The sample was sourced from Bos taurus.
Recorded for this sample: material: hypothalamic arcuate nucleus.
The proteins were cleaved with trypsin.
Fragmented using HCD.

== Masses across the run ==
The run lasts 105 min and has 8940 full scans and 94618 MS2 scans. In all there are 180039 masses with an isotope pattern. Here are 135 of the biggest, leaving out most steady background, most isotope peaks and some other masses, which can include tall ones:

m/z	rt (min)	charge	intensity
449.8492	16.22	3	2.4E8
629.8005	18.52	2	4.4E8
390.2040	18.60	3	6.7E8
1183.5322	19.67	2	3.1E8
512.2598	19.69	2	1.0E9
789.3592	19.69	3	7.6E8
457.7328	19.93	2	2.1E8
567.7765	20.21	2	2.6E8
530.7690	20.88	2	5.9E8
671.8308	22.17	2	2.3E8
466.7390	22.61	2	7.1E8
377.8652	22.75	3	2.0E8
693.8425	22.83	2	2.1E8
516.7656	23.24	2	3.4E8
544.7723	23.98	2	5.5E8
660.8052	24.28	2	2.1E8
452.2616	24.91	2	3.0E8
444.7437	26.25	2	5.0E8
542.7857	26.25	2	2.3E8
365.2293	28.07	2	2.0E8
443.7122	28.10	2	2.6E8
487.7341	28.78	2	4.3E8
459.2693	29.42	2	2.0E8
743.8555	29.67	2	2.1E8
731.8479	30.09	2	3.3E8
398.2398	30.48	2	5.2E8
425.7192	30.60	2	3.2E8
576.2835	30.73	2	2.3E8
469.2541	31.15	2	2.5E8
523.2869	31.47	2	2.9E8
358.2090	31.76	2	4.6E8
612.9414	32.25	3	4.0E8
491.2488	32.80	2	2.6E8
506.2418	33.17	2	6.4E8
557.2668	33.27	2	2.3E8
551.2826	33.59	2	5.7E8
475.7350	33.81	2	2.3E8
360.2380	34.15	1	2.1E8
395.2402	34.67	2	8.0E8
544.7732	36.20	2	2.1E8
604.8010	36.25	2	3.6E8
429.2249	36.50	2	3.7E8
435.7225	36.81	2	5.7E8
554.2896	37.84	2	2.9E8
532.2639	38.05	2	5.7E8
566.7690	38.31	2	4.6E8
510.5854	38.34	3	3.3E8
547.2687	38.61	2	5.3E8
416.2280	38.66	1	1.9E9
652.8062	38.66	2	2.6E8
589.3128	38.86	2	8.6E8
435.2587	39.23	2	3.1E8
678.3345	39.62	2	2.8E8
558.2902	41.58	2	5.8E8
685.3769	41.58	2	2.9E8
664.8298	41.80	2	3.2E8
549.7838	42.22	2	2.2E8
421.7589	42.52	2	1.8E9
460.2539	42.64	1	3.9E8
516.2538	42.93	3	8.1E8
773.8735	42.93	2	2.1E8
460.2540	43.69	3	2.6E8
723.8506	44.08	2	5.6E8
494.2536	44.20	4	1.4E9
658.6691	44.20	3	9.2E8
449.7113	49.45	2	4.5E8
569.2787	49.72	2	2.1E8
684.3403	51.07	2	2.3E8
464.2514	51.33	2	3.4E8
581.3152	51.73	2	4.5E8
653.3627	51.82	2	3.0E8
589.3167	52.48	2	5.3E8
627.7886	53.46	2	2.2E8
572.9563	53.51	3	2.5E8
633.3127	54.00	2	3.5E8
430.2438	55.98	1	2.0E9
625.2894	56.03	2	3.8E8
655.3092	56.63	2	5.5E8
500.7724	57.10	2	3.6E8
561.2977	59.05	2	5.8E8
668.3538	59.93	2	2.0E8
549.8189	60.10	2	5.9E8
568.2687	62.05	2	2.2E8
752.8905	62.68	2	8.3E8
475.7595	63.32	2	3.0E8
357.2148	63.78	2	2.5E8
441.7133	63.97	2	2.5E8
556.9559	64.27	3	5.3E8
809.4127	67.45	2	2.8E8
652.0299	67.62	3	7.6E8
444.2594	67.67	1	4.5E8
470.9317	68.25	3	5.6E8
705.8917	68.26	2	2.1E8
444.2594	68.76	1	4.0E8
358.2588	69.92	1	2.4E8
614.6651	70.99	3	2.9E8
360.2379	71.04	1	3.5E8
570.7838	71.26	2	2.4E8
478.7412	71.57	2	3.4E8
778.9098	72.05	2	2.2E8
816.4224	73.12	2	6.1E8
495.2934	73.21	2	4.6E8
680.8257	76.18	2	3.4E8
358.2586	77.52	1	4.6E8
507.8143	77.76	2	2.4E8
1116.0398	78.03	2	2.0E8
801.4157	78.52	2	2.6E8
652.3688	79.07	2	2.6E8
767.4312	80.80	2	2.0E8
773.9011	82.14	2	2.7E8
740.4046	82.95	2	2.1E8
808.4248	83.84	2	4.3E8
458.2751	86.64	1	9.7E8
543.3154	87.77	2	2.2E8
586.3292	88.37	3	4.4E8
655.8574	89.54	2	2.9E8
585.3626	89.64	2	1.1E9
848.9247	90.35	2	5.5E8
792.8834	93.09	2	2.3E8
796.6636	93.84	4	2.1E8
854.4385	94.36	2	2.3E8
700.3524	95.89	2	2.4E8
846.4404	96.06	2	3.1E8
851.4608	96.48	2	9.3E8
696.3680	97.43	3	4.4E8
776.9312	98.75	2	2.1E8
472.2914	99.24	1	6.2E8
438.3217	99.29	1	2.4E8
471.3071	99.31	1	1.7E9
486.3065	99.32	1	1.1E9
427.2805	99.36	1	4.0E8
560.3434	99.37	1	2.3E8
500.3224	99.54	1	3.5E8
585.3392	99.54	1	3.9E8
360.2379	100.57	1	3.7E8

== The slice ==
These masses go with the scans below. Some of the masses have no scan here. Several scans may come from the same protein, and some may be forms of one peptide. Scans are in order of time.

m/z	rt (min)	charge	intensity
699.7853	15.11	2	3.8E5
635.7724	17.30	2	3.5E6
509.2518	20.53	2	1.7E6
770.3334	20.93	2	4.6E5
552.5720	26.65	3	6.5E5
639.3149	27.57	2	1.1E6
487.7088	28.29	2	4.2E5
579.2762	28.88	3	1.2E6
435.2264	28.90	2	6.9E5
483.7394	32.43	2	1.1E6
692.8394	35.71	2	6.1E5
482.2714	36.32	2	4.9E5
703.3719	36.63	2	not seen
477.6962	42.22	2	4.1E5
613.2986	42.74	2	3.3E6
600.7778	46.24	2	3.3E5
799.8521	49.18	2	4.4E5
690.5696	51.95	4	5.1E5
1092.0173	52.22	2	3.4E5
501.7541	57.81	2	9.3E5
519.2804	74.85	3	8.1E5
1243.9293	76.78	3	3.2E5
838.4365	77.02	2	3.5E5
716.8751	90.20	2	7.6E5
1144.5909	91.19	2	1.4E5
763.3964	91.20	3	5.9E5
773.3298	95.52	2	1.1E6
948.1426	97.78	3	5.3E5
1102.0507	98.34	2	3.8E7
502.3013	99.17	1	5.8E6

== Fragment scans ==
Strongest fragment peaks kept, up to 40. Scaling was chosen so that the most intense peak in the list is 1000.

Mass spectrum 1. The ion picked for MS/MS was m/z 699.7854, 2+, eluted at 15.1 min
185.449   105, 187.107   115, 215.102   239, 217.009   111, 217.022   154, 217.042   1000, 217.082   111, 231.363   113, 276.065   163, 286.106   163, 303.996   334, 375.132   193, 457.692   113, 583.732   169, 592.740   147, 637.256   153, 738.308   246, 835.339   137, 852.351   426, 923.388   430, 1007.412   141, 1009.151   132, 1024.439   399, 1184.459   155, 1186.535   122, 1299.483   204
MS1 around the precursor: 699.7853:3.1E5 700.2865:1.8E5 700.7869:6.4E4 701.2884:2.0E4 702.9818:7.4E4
Proposed peptides:
- VDC(+57.02)NTC(+57.02)TC(+57.02)RGR - 60%
- another sequence or form - 40%
Peak identities: 1024.439 y8, 1184.459 y9, 592.740 y9^2+, 1299.483 y10, 215.102 b2, 375.132 b3, 1007.412 y8-NH3, 583.732 y9-H2O^2+, 187.107 a2

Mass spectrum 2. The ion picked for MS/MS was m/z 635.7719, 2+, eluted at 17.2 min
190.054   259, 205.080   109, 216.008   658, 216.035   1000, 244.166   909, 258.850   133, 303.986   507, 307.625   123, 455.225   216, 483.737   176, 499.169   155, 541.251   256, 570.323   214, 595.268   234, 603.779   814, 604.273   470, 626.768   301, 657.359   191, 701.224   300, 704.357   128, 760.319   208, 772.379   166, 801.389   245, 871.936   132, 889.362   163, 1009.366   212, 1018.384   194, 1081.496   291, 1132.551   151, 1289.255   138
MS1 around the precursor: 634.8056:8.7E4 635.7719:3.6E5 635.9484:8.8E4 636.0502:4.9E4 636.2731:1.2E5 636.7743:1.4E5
Proposed peptides:
- (+42.01)-M(+15.99)DGHDSPQTPK - 99%
Peak identities: 244.166 y2, 570.323 y5, 657.359 y6, 772.379 y7, 455.225 y8^2+, 483.737 y9^2+, 1081.496 y10, 541.251 y10^2+, 190.054 b1, 499.169 b4, 701.224 b6, 1009.366 b9-H2O, 603.779 parent-CH4SO^2+, 626.768 parent-H2O^2+

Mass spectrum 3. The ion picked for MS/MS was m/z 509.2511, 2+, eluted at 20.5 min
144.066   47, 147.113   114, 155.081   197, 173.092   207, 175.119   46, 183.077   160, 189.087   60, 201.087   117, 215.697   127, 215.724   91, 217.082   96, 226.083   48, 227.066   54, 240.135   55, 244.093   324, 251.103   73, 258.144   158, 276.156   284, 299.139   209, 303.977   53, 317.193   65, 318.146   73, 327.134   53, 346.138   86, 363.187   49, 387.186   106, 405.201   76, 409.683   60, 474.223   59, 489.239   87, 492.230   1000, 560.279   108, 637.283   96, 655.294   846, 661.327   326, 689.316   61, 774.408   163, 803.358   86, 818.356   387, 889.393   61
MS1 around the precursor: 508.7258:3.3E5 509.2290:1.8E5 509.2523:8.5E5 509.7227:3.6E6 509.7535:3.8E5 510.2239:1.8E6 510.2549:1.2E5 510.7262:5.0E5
Proposed peptides: unassigned

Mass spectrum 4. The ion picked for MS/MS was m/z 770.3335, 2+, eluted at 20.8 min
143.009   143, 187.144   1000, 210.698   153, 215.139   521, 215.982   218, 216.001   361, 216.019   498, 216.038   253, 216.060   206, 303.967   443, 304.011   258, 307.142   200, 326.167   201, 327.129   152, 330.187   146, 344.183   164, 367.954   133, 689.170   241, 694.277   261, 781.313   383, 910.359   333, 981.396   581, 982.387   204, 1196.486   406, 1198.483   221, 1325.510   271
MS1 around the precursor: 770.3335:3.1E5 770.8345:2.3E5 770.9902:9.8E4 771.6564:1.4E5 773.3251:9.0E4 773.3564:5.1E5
Proposed peptides:
- TLESQAESGSNEC(+57.02)K - 99%
Peak identities: 307.142 y2, 694.277 y6, 781.313 y7, 910.359 y8, 981.396 y9, 1196.486 y11, 1325.510 y12, 215.139 b2, 344.183 b3, 326.167 b3-H2O, 187.144 a2

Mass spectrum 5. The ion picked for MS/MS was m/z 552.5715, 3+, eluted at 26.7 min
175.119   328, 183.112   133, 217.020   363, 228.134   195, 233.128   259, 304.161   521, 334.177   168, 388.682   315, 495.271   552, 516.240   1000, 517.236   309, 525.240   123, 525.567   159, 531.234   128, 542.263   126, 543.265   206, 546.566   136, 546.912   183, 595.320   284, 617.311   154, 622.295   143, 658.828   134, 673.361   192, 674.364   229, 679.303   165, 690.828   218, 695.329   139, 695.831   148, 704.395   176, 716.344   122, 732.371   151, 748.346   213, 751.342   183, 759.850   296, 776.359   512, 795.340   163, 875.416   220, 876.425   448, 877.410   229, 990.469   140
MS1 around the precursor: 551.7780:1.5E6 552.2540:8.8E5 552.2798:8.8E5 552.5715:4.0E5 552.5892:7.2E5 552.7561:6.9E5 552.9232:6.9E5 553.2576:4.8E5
Proposed peptides:
- C(+57.02)DM(+15.99)EDERVISTER - 99%
Peak identities: 175.119 y1, 304.161 y2, 704.395 y6, 495.271 y8^2+, 617.311 y10^2+, 690.828 y11^2+, 748.346 y12^2+, 658.828 y11-CH4SO^2+, 716.344 y12-CH4SO^2+, 546.566 parent-H2O^3+

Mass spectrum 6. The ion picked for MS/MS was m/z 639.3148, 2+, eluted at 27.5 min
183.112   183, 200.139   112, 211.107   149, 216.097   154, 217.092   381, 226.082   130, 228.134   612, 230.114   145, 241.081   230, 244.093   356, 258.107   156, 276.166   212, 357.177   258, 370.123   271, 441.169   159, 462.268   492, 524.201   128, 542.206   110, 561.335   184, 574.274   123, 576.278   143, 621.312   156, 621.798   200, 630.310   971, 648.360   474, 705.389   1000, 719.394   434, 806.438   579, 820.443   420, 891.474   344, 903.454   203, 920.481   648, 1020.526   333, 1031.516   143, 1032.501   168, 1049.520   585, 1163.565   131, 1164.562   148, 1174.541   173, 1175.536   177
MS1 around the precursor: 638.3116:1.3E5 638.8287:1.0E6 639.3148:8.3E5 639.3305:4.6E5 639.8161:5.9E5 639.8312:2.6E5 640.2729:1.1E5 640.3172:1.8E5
Proposed peptides:
- QEEATATDLTAK - 90%
Peak identities: 648.360 y6, 719.394 y7, 820.443 y8, 891.474 y9, 1020.526 y10, 258.107 b2, 200.139 y2-H2O, 241.081 b2-NH3, 370.123 b3-NH3, 441.169 b4-NH3, 542.206 b5-NH3, 230.114 a2, 630.310 parent-H2O^2+
Probable second peptide in the scan: INENTGSVSVTR [z=2] - 228.134 b2, 276.166 y2, 357.177 b3, 462.268 y4, 561.335 y5, 705.389 y7, 806.438 y8, 920.481 y9, 1049.520 y10, 1163.565 y11

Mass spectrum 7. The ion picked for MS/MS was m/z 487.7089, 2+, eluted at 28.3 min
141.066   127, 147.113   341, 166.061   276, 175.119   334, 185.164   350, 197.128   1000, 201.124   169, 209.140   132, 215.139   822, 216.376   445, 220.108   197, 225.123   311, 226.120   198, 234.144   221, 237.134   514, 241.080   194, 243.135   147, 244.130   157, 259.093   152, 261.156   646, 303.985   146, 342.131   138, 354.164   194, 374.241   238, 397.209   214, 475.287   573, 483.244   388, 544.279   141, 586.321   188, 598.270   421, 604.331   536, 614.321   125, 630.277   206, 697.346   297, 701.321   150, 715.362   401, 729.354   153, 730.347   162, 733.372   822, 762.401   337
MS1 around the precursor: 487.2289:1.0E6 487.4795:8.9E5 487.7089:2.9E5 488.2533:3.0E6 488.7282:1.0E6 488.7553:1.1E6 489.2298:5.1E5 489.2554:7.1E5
Proposed peptides:
- EDDAFYSK - 90%
Peak identities: 147.113 y1, 234.144 y2, 397.209 y3, 544.279 y4, 730.347 y6
Probable second peptide in the scan: ELEETLNK [z=2] - 243.135 b2, 261.156 y2, 374.241 y3, 475.287 y4, 604.331 y5, 733.372 y6

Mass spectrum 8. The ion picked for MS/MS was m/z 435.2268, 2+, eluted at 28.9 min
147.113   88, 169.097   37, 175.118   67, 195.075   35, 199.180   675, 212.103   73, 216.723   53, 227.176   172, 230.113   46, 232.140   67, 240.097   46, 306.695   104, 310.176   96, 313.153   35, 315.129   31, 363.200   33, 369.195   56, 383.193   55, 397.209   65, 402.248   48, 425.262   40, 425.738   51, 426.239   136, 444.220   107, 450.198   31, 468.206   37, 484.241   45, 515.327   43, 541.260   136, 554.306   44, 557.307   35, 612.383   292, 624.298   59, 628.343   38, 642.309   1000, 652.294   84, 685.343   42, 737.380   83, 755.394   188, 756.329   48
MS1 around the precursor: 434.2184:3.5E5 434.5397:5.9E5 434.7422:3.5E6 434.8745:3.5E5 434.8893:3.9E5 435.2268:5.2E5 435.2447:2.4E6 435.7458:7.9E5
Proposed peptides:
- SGPALPDGR - 90%
Peak identities: 175.118 y1, 232.140 y2, 444.220 y4, 557.307 y5, 628.343 y6, 363.200 y7^2+, 313.153 b4, 426.239 b5, 383.193 y8-NH3^2+
Probable second peptide in the scan: LLTGSSYK [z=2] - 147.113 y1, 227.176 b2, 310.176 y2, 397.209 y3, 484.241 y4, 541.260 y5, 642.309 y6, 755.394 y7

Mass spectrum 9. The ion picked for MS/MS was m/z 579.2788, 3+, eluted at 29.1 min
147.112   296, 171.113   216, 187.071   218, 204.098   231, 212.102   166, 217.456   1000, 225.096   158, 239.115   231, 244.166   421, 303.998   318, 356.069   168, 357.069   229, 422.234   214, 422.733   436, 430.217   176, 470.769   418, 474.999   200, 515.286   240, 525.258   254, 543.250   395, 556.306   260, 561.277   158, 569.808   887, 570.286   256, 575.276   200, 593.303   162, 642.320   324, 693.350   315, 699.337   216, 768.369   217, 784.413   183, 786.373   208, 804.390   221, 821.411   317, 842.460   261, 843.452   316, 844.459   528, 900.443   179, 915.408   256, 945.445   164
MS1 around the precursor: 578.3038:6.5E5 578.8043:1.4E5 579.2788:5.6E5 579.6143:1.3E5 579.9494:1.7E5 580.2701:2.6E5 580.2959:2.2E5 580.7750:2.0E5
Proposed peptides:
- EREQVGSEQTNSFPK - 99%
Peak identities: 147.112 y1, 244.166 y2, 693.350 y6, 821.411 y7, 543.250 b4, 642.320 b5, 699.337 b6, 786.373 b7, 915.408 b8, 575.276 y5-NH3, 804.390 y7-NH3, 768.369 b7-H2O

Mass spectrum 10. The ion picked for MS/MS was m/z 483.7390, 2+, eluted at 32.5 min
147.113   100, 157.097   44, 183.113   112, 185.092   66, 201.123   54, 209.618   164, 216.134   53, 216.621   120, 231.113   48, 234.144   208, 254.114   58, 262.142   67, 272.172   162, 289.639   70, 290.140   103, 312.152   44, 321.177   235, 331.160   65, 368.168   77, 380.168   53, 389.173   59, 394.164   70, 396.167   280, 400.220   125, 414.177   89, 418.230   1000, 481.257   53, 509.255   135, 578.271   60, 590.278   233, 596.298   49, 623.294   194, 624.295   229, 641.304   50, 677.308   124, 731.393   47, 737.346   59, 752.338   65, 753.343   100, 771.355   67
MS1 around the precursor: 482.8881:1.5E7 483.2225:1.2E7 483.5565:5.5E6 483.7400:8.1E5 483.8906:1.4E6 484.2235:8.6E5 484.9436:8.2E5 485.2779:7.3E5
Proposed peptides:
- AM(+15.99)QWISSK - 90%
Peak identities: 147.113 y1, 234.144 y2, 321.177 y3, 216.134 y2-H2O
Probable second peptide in the scan: EFHLNESGDPSSK [z=3] - 414.177 b3, 418.230 y4, 590.278 y6, 641.304 b5, 677.308 y7

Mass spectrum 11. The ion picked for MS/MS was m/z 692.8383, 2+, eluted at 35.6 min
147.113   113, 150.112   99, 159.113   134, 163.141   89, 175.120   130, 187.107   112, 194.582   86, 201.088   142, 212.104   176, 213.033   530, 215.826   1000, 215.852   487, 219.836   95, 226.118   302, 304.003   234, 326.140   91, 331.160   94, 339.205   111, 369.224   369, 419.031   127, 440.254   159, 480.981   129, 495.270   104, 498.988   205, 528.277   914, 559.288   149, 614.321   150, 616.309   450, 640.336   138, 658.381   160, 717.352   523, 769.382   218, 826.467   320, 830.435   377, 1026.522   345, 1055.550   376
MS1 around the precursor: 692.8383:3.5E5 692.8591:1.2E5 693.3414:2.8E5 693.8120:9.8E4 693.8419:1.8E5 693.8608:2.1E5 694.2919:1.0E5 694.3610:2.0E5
Proposed peptides:
- EEAPQLTGPETGR - 98%
Peak identities: 175.120 y1, 559.288 y5, 616.309 y6, 717.352 y7, 830.435 y8, 1055.550 y10, 528.277 y10^2+, 769.382 b7, 339.205 int. PQL, 440.254 int. PQLT

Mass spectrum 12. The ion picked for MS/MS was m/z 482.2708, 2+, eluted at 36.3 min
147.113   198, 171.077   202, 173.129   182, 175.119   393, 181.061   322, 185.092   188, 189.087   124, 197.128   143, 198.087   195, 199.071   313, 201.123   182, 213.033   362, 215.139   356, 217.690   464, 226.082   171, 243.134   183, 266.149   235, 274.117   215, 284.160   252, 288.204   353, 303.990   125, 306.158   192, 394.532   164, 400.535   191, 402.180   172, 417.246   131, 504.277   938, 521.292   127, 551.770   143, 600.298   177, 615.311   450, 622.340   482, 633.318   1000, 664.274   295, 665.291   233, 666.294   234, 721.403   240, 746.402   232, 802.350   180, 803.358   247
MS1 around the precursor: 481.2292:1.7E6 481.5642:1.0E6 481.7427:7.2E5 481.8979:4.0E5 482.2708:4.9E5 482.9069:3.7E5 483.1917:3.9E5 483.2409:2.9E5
Proposed peptides:
- ELVTSSLSK - 90%
Peak identities: 147.113 y1, 521.292 y5, 622.340 y6, 721.403 y7, 243.134 b2, 215.139 a2

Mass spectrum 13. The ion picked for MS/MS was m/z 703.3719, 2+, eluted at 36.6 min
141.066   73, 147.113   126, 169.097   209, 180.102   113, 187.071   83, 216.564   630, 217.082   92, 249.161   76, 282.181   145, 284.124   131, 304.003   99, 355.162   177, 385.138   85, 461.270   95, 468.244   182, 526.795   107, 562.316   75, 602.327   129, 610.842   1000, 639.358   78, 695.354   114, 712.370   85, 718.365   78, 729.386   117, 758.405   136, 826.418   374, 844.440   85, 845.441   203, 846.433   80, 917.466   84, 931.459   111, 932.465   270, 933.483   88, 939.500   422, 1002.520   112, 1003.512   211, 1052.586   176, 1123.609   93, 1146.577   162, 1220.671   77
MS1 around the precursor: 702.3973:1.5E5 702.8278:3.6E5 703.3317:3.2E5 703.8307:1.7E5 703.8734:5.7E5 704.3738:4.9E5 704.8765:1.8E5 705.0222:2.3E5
Proposed peptides:
- ESHLIPFFKC(+57.02)K - 65%
- another sequence or form - 35%
Peak identities: 147.113 y1, 826.418 y6, 939.500 y7, 1052.586 y8, 526.795 y8^2+, 217.082 b2

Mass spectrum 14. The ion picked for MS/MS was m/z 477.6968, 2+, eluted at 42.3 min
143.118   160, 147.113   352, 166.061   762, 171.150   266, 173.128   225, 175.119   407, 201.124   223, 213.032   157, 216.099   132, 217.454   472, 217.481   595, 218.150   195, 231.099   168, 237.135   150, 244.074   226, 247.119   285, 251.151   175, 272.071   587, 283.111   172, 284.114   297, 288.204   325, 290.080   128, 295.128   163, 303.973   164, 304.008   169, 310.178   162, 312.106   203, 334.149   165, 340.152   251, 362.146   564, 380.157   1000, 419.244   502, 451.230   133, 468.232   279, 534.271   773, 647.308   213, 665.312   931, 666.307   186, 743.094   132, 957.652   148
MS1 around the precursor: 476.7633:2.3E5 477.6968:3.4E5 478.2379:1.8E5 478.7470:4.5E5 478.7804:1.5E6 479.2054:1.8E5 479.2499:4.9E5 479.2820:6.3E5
Proposed peptides:
- EC(+57.02)MDMLR - 99%
Peak identities: 175.119 y1, 288.204 y2, 419.244 y3, 534.271 y4, 665.312 y5, 290.080 b2, 272.071 b2-H2O

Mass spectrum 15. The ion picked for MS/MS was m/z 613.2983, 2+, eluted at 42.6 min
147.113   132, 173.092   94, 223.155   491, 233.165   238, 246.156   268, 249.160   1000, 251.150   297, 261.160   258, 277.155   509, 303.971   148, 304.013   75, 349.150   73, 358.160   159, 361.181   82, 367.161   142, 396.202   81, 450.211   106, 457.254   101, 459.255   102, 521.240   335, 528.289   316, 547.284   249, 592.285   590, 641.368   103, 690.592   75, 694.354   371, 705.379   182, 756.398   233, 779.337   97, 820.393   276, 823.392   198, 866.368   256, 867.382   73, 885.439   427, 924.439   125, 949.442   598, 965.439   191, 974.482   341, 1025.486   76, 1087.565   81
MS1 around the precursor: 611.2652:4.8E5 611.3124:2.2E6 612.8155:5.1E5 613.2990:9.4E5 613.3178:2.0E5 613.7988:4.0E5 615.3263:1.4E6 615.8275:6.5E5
Proposed peptides:
- YLEDIAAQM(+15.99)R - 99%
Peak identities: 450.211 y3, 521.240 y4, 592.285 y5, 705.379 y6, 820.393 y7, 949.442 y8, 277.155 b2, 457.254 y4-CH4SO, 528.289 y5-CH4SO, 641.368 y6-CH4SO, 756.398 y7-CH4SO, 885.439 y8-CH4SO, 249.160 a2, 358.160 int. LED
Probable second peptide in the scan: EATTEFSVDAR [z=2] - 246.156 y2, 361.181 y3, 547.284 y5, 694.354 y6, 823.392 y7, 924.439 y8, 1025.486 y9

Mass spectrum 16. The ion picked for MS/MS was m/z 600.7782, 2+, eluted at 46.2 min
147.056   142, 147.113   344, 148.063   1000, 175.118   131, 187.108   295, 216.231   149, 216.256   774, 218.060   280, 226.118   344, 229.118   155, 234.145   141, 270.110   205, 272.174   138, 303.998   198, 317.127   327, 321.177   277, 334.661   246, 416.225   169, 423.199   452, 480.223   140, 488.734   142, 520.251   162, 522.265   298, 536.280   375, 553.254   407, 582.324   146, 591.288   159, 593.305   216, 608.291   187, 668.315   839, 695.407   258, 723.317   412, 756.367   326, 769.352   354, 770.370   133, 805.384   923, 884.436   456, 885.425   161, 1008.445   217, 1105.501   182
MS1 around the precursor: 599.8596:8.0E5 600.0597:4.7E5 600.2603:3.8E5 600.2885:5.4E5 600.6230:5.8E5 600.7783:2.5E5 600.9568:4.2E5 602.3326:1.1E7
Proposed peptides:
- C(+57.02)GVQSFYSPR - 99%
Peak identities: 175.118 y1, 272.174 y2, 522.265 y4, 756.367 y6, 884.436 y7, 218.060 b2, 317.127 b3
Probable second peptide in the scan: GKPEAVLPGDIDSESTGK [z=3] - 147.113 y1, 582.324 b6, 608.291 y6, 695.407 b7, 723.317 y7, 1008.445 y10, 1105.501 y11

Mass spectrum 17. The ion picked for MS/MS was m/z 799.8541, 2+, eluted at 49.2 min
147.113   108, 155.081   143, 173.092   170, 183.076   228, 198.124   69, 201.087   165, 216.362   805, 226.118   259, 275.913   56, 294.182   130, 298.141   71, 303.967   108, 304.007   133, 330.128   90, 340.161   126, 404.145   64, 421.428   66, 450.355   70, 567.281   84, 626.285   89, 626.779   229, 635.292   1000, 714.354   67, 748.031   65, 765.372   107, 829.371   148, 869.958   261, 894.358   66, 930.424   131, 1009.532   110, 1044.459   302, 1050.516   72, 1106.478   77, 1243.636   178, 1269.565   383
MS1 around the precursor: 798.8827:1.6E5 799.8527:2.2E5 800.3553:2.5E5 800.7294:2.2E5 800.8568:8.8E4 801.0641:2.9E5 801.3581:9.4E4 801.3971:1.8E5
Proposed peptides:
- EAEPQNTDFSGEFK - 99%
Peak identities: 147.113 y1, 294.182 y2, 567.281 y5, 714.354 y6, 829.371 y7, 930.424 y8, 1044.459 y9, 1269.565 y11, 635.292 y11^2+, 201.087 b2, 330.128 b3, 626.285 y11-H2O^2+, 626.779 y11-NH3^2+, 183.076 b2-H2O, 173.092 a2, 198.124 int. PQ-CO, 226.118 int. PQ, 298.141 int. AEP, 340.161 int. PQN

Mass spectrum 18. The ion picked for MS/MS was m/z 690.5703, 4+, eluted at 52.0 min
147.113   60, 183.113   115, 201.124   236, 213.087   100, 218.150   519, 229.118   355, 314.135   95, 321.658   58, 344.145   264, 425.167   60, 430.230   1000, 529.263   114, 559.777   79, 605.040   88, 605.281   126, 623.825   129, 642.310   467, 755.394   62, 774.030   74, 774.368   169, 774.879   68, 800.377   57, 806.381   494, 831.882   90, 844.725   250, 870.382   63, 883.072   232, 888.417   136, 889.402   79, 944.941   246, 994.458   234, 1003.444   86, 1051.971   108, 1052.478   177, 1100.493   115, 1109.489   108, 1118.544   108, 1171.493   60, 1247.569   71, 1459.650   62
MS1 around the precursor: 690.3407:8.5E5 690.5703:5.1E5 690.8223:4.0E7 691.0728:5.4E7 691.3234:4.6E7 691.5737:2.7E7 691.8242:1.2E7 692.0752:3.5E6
Proposed peptides: unidentified

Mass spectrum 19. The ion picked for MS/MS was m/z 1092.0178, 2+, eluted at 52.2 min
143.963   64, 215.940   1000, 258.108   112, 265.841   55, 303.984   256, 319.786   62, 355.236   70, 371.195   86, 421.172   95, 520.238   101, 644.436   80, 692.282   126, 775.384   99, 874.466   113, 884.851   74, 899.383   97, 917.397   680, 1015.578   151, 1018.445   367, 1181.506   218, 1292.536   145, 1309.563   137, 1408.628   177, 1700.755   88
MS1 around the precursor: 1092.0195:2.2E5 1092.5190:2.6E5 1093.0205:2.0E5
Proposed peptides:
- ILQEYQVQYTPQGDSDNGK - 90%
Peak identities: 520.238 y5, 692.282 y7, 917.397 y9, 1018.445 y10, 1181.506 y11, 1309.563 y12, 1408.628 y13, 355.236 b3, 775.384 b6, 874.466 b7, 899.383 y9-H2O, 1292.536 y12-NH3, 258.108 int. QE, 371.195 int. LQE, 421.172 int. QEY

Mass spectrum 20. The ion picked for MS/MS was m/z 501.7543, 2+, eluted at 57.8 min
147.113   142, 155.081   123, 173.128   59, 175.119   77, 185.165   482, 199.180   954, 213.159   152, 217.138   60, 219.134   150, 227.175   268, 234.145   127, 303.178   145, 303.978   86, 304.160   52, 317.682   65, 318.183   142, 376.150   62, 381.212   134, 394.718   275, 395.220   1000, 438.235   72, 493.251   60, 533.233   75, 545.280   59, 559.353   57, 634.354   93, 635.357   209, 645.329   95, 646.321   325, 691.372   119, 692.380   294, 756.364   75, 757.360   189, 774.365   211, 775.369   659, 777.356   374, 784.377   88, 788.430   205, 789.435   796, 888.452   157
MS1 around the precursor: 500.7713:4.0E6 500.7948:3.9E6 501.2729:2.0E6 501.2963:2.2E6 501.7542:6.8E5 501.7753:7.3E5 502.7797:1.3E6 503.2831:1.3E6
Proposed peptides:
- NLHQSGFSL - 75%
- another sequence or form - 25%
Peak identities: 219.134 y2, 775.369 y7, 888.452 y8, 493.251 b4, 784.377 b7, 757.360 y7-H2O

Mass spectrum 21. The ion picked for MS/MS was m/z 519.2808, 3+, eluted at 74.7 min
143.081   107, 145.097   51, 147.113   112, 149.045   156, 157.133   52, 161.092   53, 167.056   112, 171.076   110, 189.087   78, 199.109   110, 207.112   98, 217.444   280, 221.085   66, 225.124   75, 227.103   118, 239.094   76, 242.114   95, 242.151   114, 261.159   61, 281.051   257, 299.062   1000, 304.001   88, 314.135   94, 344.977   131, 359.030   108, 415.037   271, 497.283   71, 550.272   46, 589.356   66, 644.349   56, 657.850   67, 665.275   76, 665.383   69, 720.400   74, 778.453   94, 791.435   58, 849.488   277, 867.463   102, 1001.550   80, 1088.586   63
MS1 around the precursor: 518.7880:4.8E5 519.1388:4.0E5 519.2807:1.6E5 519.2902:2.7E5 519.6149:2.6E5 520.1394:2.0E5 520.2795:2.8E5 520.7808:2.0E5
Proposed peptides:
- LQPESPFLFHVNK - 90%
Peak identities: 147.113 y1, 261.159 y2, 497.283 y4, 644.349 y5, 1001.550 y8, 1088.586 y9, 657.850 y11^2+, 242.151 b2, 225.124 b2-NH3

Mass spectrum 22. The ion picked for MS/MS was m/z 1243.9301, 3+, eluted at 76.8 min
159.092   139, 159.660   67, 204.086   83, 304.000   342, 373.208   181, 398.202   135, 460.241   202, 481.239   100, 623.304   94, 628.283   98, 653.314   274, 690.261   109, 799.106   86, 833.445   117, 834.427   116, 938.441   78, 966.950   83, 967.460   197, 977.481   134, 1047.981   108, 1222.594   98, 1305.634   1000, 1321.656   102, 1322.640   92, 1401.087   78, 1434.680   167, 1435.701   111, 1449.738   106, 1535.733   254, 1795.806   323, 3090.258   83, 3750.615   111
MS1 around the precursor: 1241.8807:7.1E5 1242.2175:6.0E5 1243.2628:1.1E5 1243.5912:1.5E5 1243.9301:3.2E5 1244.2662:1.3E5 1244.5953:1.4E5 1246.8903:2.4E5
Proposed peptides: unidentified

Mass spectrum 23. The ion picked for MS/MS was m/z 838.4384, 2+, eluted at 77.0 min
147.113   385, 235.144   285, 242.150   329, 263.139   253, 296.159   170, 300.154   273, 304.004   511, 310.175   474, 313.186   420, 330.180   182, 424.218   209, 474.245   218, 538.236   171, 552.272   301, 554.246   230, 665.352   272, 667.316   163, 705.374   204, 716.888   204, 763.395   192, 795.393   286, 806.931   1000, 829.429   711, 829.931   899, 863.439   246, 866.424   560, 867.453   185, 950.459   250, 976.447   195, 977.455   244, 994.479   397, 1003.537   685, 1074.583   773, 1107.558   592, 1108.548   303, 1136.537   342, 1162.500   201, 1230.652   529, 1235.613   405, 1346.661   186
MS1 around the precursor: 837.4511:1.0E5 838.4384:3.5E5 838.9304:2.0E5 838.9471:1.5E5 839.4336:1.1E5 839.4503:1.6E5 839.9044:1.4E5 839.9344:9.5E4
Proposed peptides:
- QALQQLQAQLEDYK - 99%
Peak identities: 147.113 y1, 310.175 y2, 554.246 y4, 795.393 y6, 866.424 y7, 994.479 y8, 1107.558 y9, 1235.613 y10, 313.186 b3, 977.455 y8-NH3, 1346.661 y11-NH3, 296.159 b3-NH3, 424.218 b4-NH3, 552.272 b5-NH3, 665.352 b6-NH3, 829.429 parent-H2O^2+, 829.931 parent-NH3^2+, 242.150 int. LQ
Probable second peptide in the scan: LADFGVAGQLTDTQIK [z=2] - 300.154 b3, 705.374 y6, 1003.537 y9, 1074.583 y10

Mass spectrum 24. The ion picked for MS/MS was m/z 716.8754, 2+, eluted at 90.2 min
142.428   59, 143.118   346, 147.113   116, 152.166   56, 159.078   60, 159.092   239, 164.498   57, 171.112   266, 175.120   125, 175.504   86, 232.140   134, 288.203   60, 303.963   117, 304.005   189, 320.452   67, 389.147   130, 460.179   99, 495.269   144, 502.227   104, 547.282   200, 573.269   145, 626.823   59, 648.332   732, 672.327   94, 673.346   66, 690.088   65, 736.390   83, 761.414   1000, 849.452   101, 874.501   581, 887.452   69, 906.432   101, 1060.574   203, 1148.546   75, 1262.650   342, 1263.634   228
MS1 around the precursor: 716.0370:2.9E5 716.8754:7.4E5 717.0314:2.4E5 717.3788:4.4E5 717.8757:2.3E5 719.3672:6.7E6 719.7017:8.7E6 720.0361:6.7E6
Proposed peptides:
- AVSDWLITSVEGR - 99%
Peak identities: 175.120 y1, 232.140 y2, 547.282 y5, 648.332 y6, 761.414 y7, 874.501 y8, 1060.574 y9, 1262.650 y11, 171.112 b2, 672.327 b6, 143.118 a2, 389.147 int. SDW, 502.227 int. SDWL, 159.092 Imm-W

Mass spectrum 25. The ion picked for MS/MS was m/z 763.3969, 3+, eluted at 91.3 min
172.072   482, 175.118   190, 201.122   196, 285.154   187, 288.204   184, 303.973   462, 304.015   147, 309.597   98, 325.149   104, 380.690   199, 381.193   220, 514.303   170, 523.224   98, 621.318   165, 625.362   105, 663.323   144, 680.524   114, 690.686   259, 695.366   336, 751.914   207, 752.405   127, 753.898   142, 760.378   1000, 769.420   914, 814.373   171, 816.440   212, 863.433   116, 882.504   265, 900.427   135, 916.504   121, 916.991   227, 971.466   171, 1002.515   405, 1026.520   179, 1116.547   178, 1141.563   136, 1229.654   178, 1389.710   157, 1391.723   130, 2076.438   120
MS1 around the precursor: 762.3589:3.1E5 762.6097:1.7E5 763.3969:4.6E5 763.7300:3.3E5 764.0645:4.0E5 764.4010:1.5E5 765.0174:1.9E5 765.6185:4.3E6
Proposed peptides:
- GNLGDTVELPC(+57.02)HLLPSAPEIR - 99%
Peak identities: 175.118 y1, 288.204 y2, 514.303 y4, 769.420 y7, 882.504 y8, 1389.710 y12, 695.366 y12^2+, 751.914 y13^2+, 816.440 y14^2+, 916.504 y16^2+, 1002.515 y18^2+, 172.072 b2, 285.154 b3, 760.378 b14^2+, 752.405 y7-NH3, 325.149 b4-NH3, 201.122 int. TV, 621.318 int. PC(+57.02)HLL

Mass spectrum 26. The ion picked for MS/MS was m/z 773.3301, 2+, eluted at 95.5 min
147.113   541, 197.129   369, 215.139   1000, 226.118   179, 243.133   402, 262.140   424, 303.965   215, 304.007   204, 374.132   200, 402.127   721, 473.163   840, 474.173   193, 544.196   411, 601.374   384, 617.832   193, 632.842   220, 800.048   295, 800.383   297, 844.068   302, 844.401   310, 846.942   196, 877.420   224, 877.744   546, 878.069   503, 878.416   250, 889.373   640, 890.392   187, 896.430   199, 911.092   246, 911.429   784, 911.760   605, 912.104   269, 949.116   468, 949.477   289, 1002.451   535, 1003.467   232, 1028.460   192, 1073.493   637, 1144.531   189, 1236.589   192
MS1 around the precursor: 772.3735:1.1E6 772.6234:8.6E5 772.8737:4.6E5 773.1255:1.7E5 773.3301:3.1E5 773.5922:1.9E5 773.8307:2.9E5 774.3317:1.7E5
Proposed peptides: no reliable match

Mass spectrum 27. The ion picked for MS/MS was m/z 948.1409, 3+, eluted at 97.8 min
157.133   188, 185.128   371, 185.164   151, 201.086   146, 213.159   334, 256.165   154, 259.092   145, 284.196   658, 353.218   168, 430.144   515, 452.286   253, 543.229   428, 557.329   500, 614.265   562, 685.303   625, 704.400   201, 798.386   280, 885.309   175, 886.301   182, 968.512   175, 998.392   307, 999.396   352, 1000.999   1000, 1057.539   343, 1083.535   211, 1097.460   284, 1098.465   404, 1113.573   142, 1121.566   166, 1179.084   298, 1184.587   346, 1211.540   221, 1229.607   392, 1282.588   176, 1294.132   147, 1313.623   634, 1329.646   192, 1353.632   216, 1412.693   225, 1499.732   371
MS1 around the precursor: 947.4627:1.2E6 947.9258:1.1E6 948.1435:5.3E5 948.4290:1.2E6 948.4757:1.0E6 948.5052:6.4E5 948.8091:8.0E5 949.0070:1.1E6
Proposed peptides:
- IAAETDQIGSEIIEELGEQRDQLER - 90%
Peak identities: 1000.999 y17^2+, 1057.539 y18^2+, 1121.566 y19^2+, 1179.084 y20^2+, 1229.607 y21^2+, 1294.132 y22^2+, 1329.646 y23^2+, 185.128 b2, 256.165 b3, 1083.535 b20-NH3^2+, 157.133 a2

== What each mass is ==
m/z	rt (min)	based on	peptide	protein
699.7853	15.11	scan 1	VDC(+57.02)NTC(+57.02)TC(+57.02)RGR (uncertain)	MUC5B, if the peptide is right
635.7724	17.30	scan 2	(+42.01)-M(+15.99)DGHDSPQTPK	PFKP
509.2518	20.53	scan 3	unassigned	-
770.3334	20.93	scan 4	TLESQAESGSNEC(+57.02)K	NUP50
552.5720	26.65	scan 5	C(+57.02)DM(+15.99)EDERVISTER	RAB3C
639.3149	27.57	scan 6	QEEATATDLTAK	MKRN1
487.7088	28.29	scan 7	EDDAFYSK	NUP50
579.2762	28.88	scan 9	EREQVGSEQTNSFPK	AVL9
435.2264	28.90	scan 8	SGPALPDGR	CAD
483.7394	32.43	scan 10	AM(+15.99)QWISSK	PFKP
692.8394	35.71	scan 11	EEAPQLTGPETGR	PRRC2A
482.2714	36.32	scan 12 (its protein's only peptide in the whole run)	ELVTSSLSK	ABCA5 (rests on one peptide)
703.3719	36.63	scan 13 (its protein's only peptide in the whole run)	ESHLIPFFKC(+57.02)K (uncertain)	Uncharacterized protein (A0A452DI53), if the peptide is right (rests on one peptide)
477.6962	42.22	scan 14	EC(+57.02)MDMLR	GLS
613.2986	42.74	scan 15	YLEDIAAQM(+15.99)R	PFKP
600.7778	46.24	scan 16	C(+57.02)GVQSFYSPR	CENPV
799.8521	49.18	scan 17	EAEPQNTDFSGEFK	PLEKHA5
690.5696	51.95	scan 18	unassigned	-
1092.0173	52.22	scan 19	ILQEYQVQYTPQGDSDNGK	GLS
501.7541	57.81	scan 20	NLHQSGFSL (uncertain)	DPYSL2, if the peptide is right
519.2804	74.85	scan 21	LQPESPFLFHVNK	NUP50
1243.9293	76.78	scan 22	unassigned	-
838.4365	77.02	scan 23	QALQQLQAQLEDYK	CGN
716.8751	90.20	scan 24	AVSDWLITSVEGR	NCLN
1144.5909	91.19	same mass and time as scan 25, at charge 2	GNLGDTVELPC(+57.02)HLLPSAPEIR	NECTIN2
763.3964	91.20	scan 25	GNLGDTVELPC(+57.02)HLLPSAPEIR	NECTIN2
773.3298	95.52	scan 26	unassigned	-
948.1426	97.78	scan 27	IAAETDQIGSEIIEELGEQRDQLER	VTI1B
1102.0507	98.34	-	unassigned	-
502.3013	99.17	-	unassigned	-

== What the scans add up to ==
- Scans 2, 10 and 15: 3 peptides of ATP-dependent 6-phosphofructokinase (PFKP, E1BCW3). These scans cover residues 119-129, 606-615 and 812-819 of its 909 residues.
- Scans 4, 7 and 21: 3 peptides of Nuclear pore complex protein Nup50 (NUP50, A0AAA9TU20). These scans cover residues 335-347, 425-438 and 458-465 of its 572 residues.
- Scans 14 and 19: 2 peptides of glutaminase (GLS, A0A3Q1NBH6). These scans cover residues 182-188 and 643-661 of its 674 residues.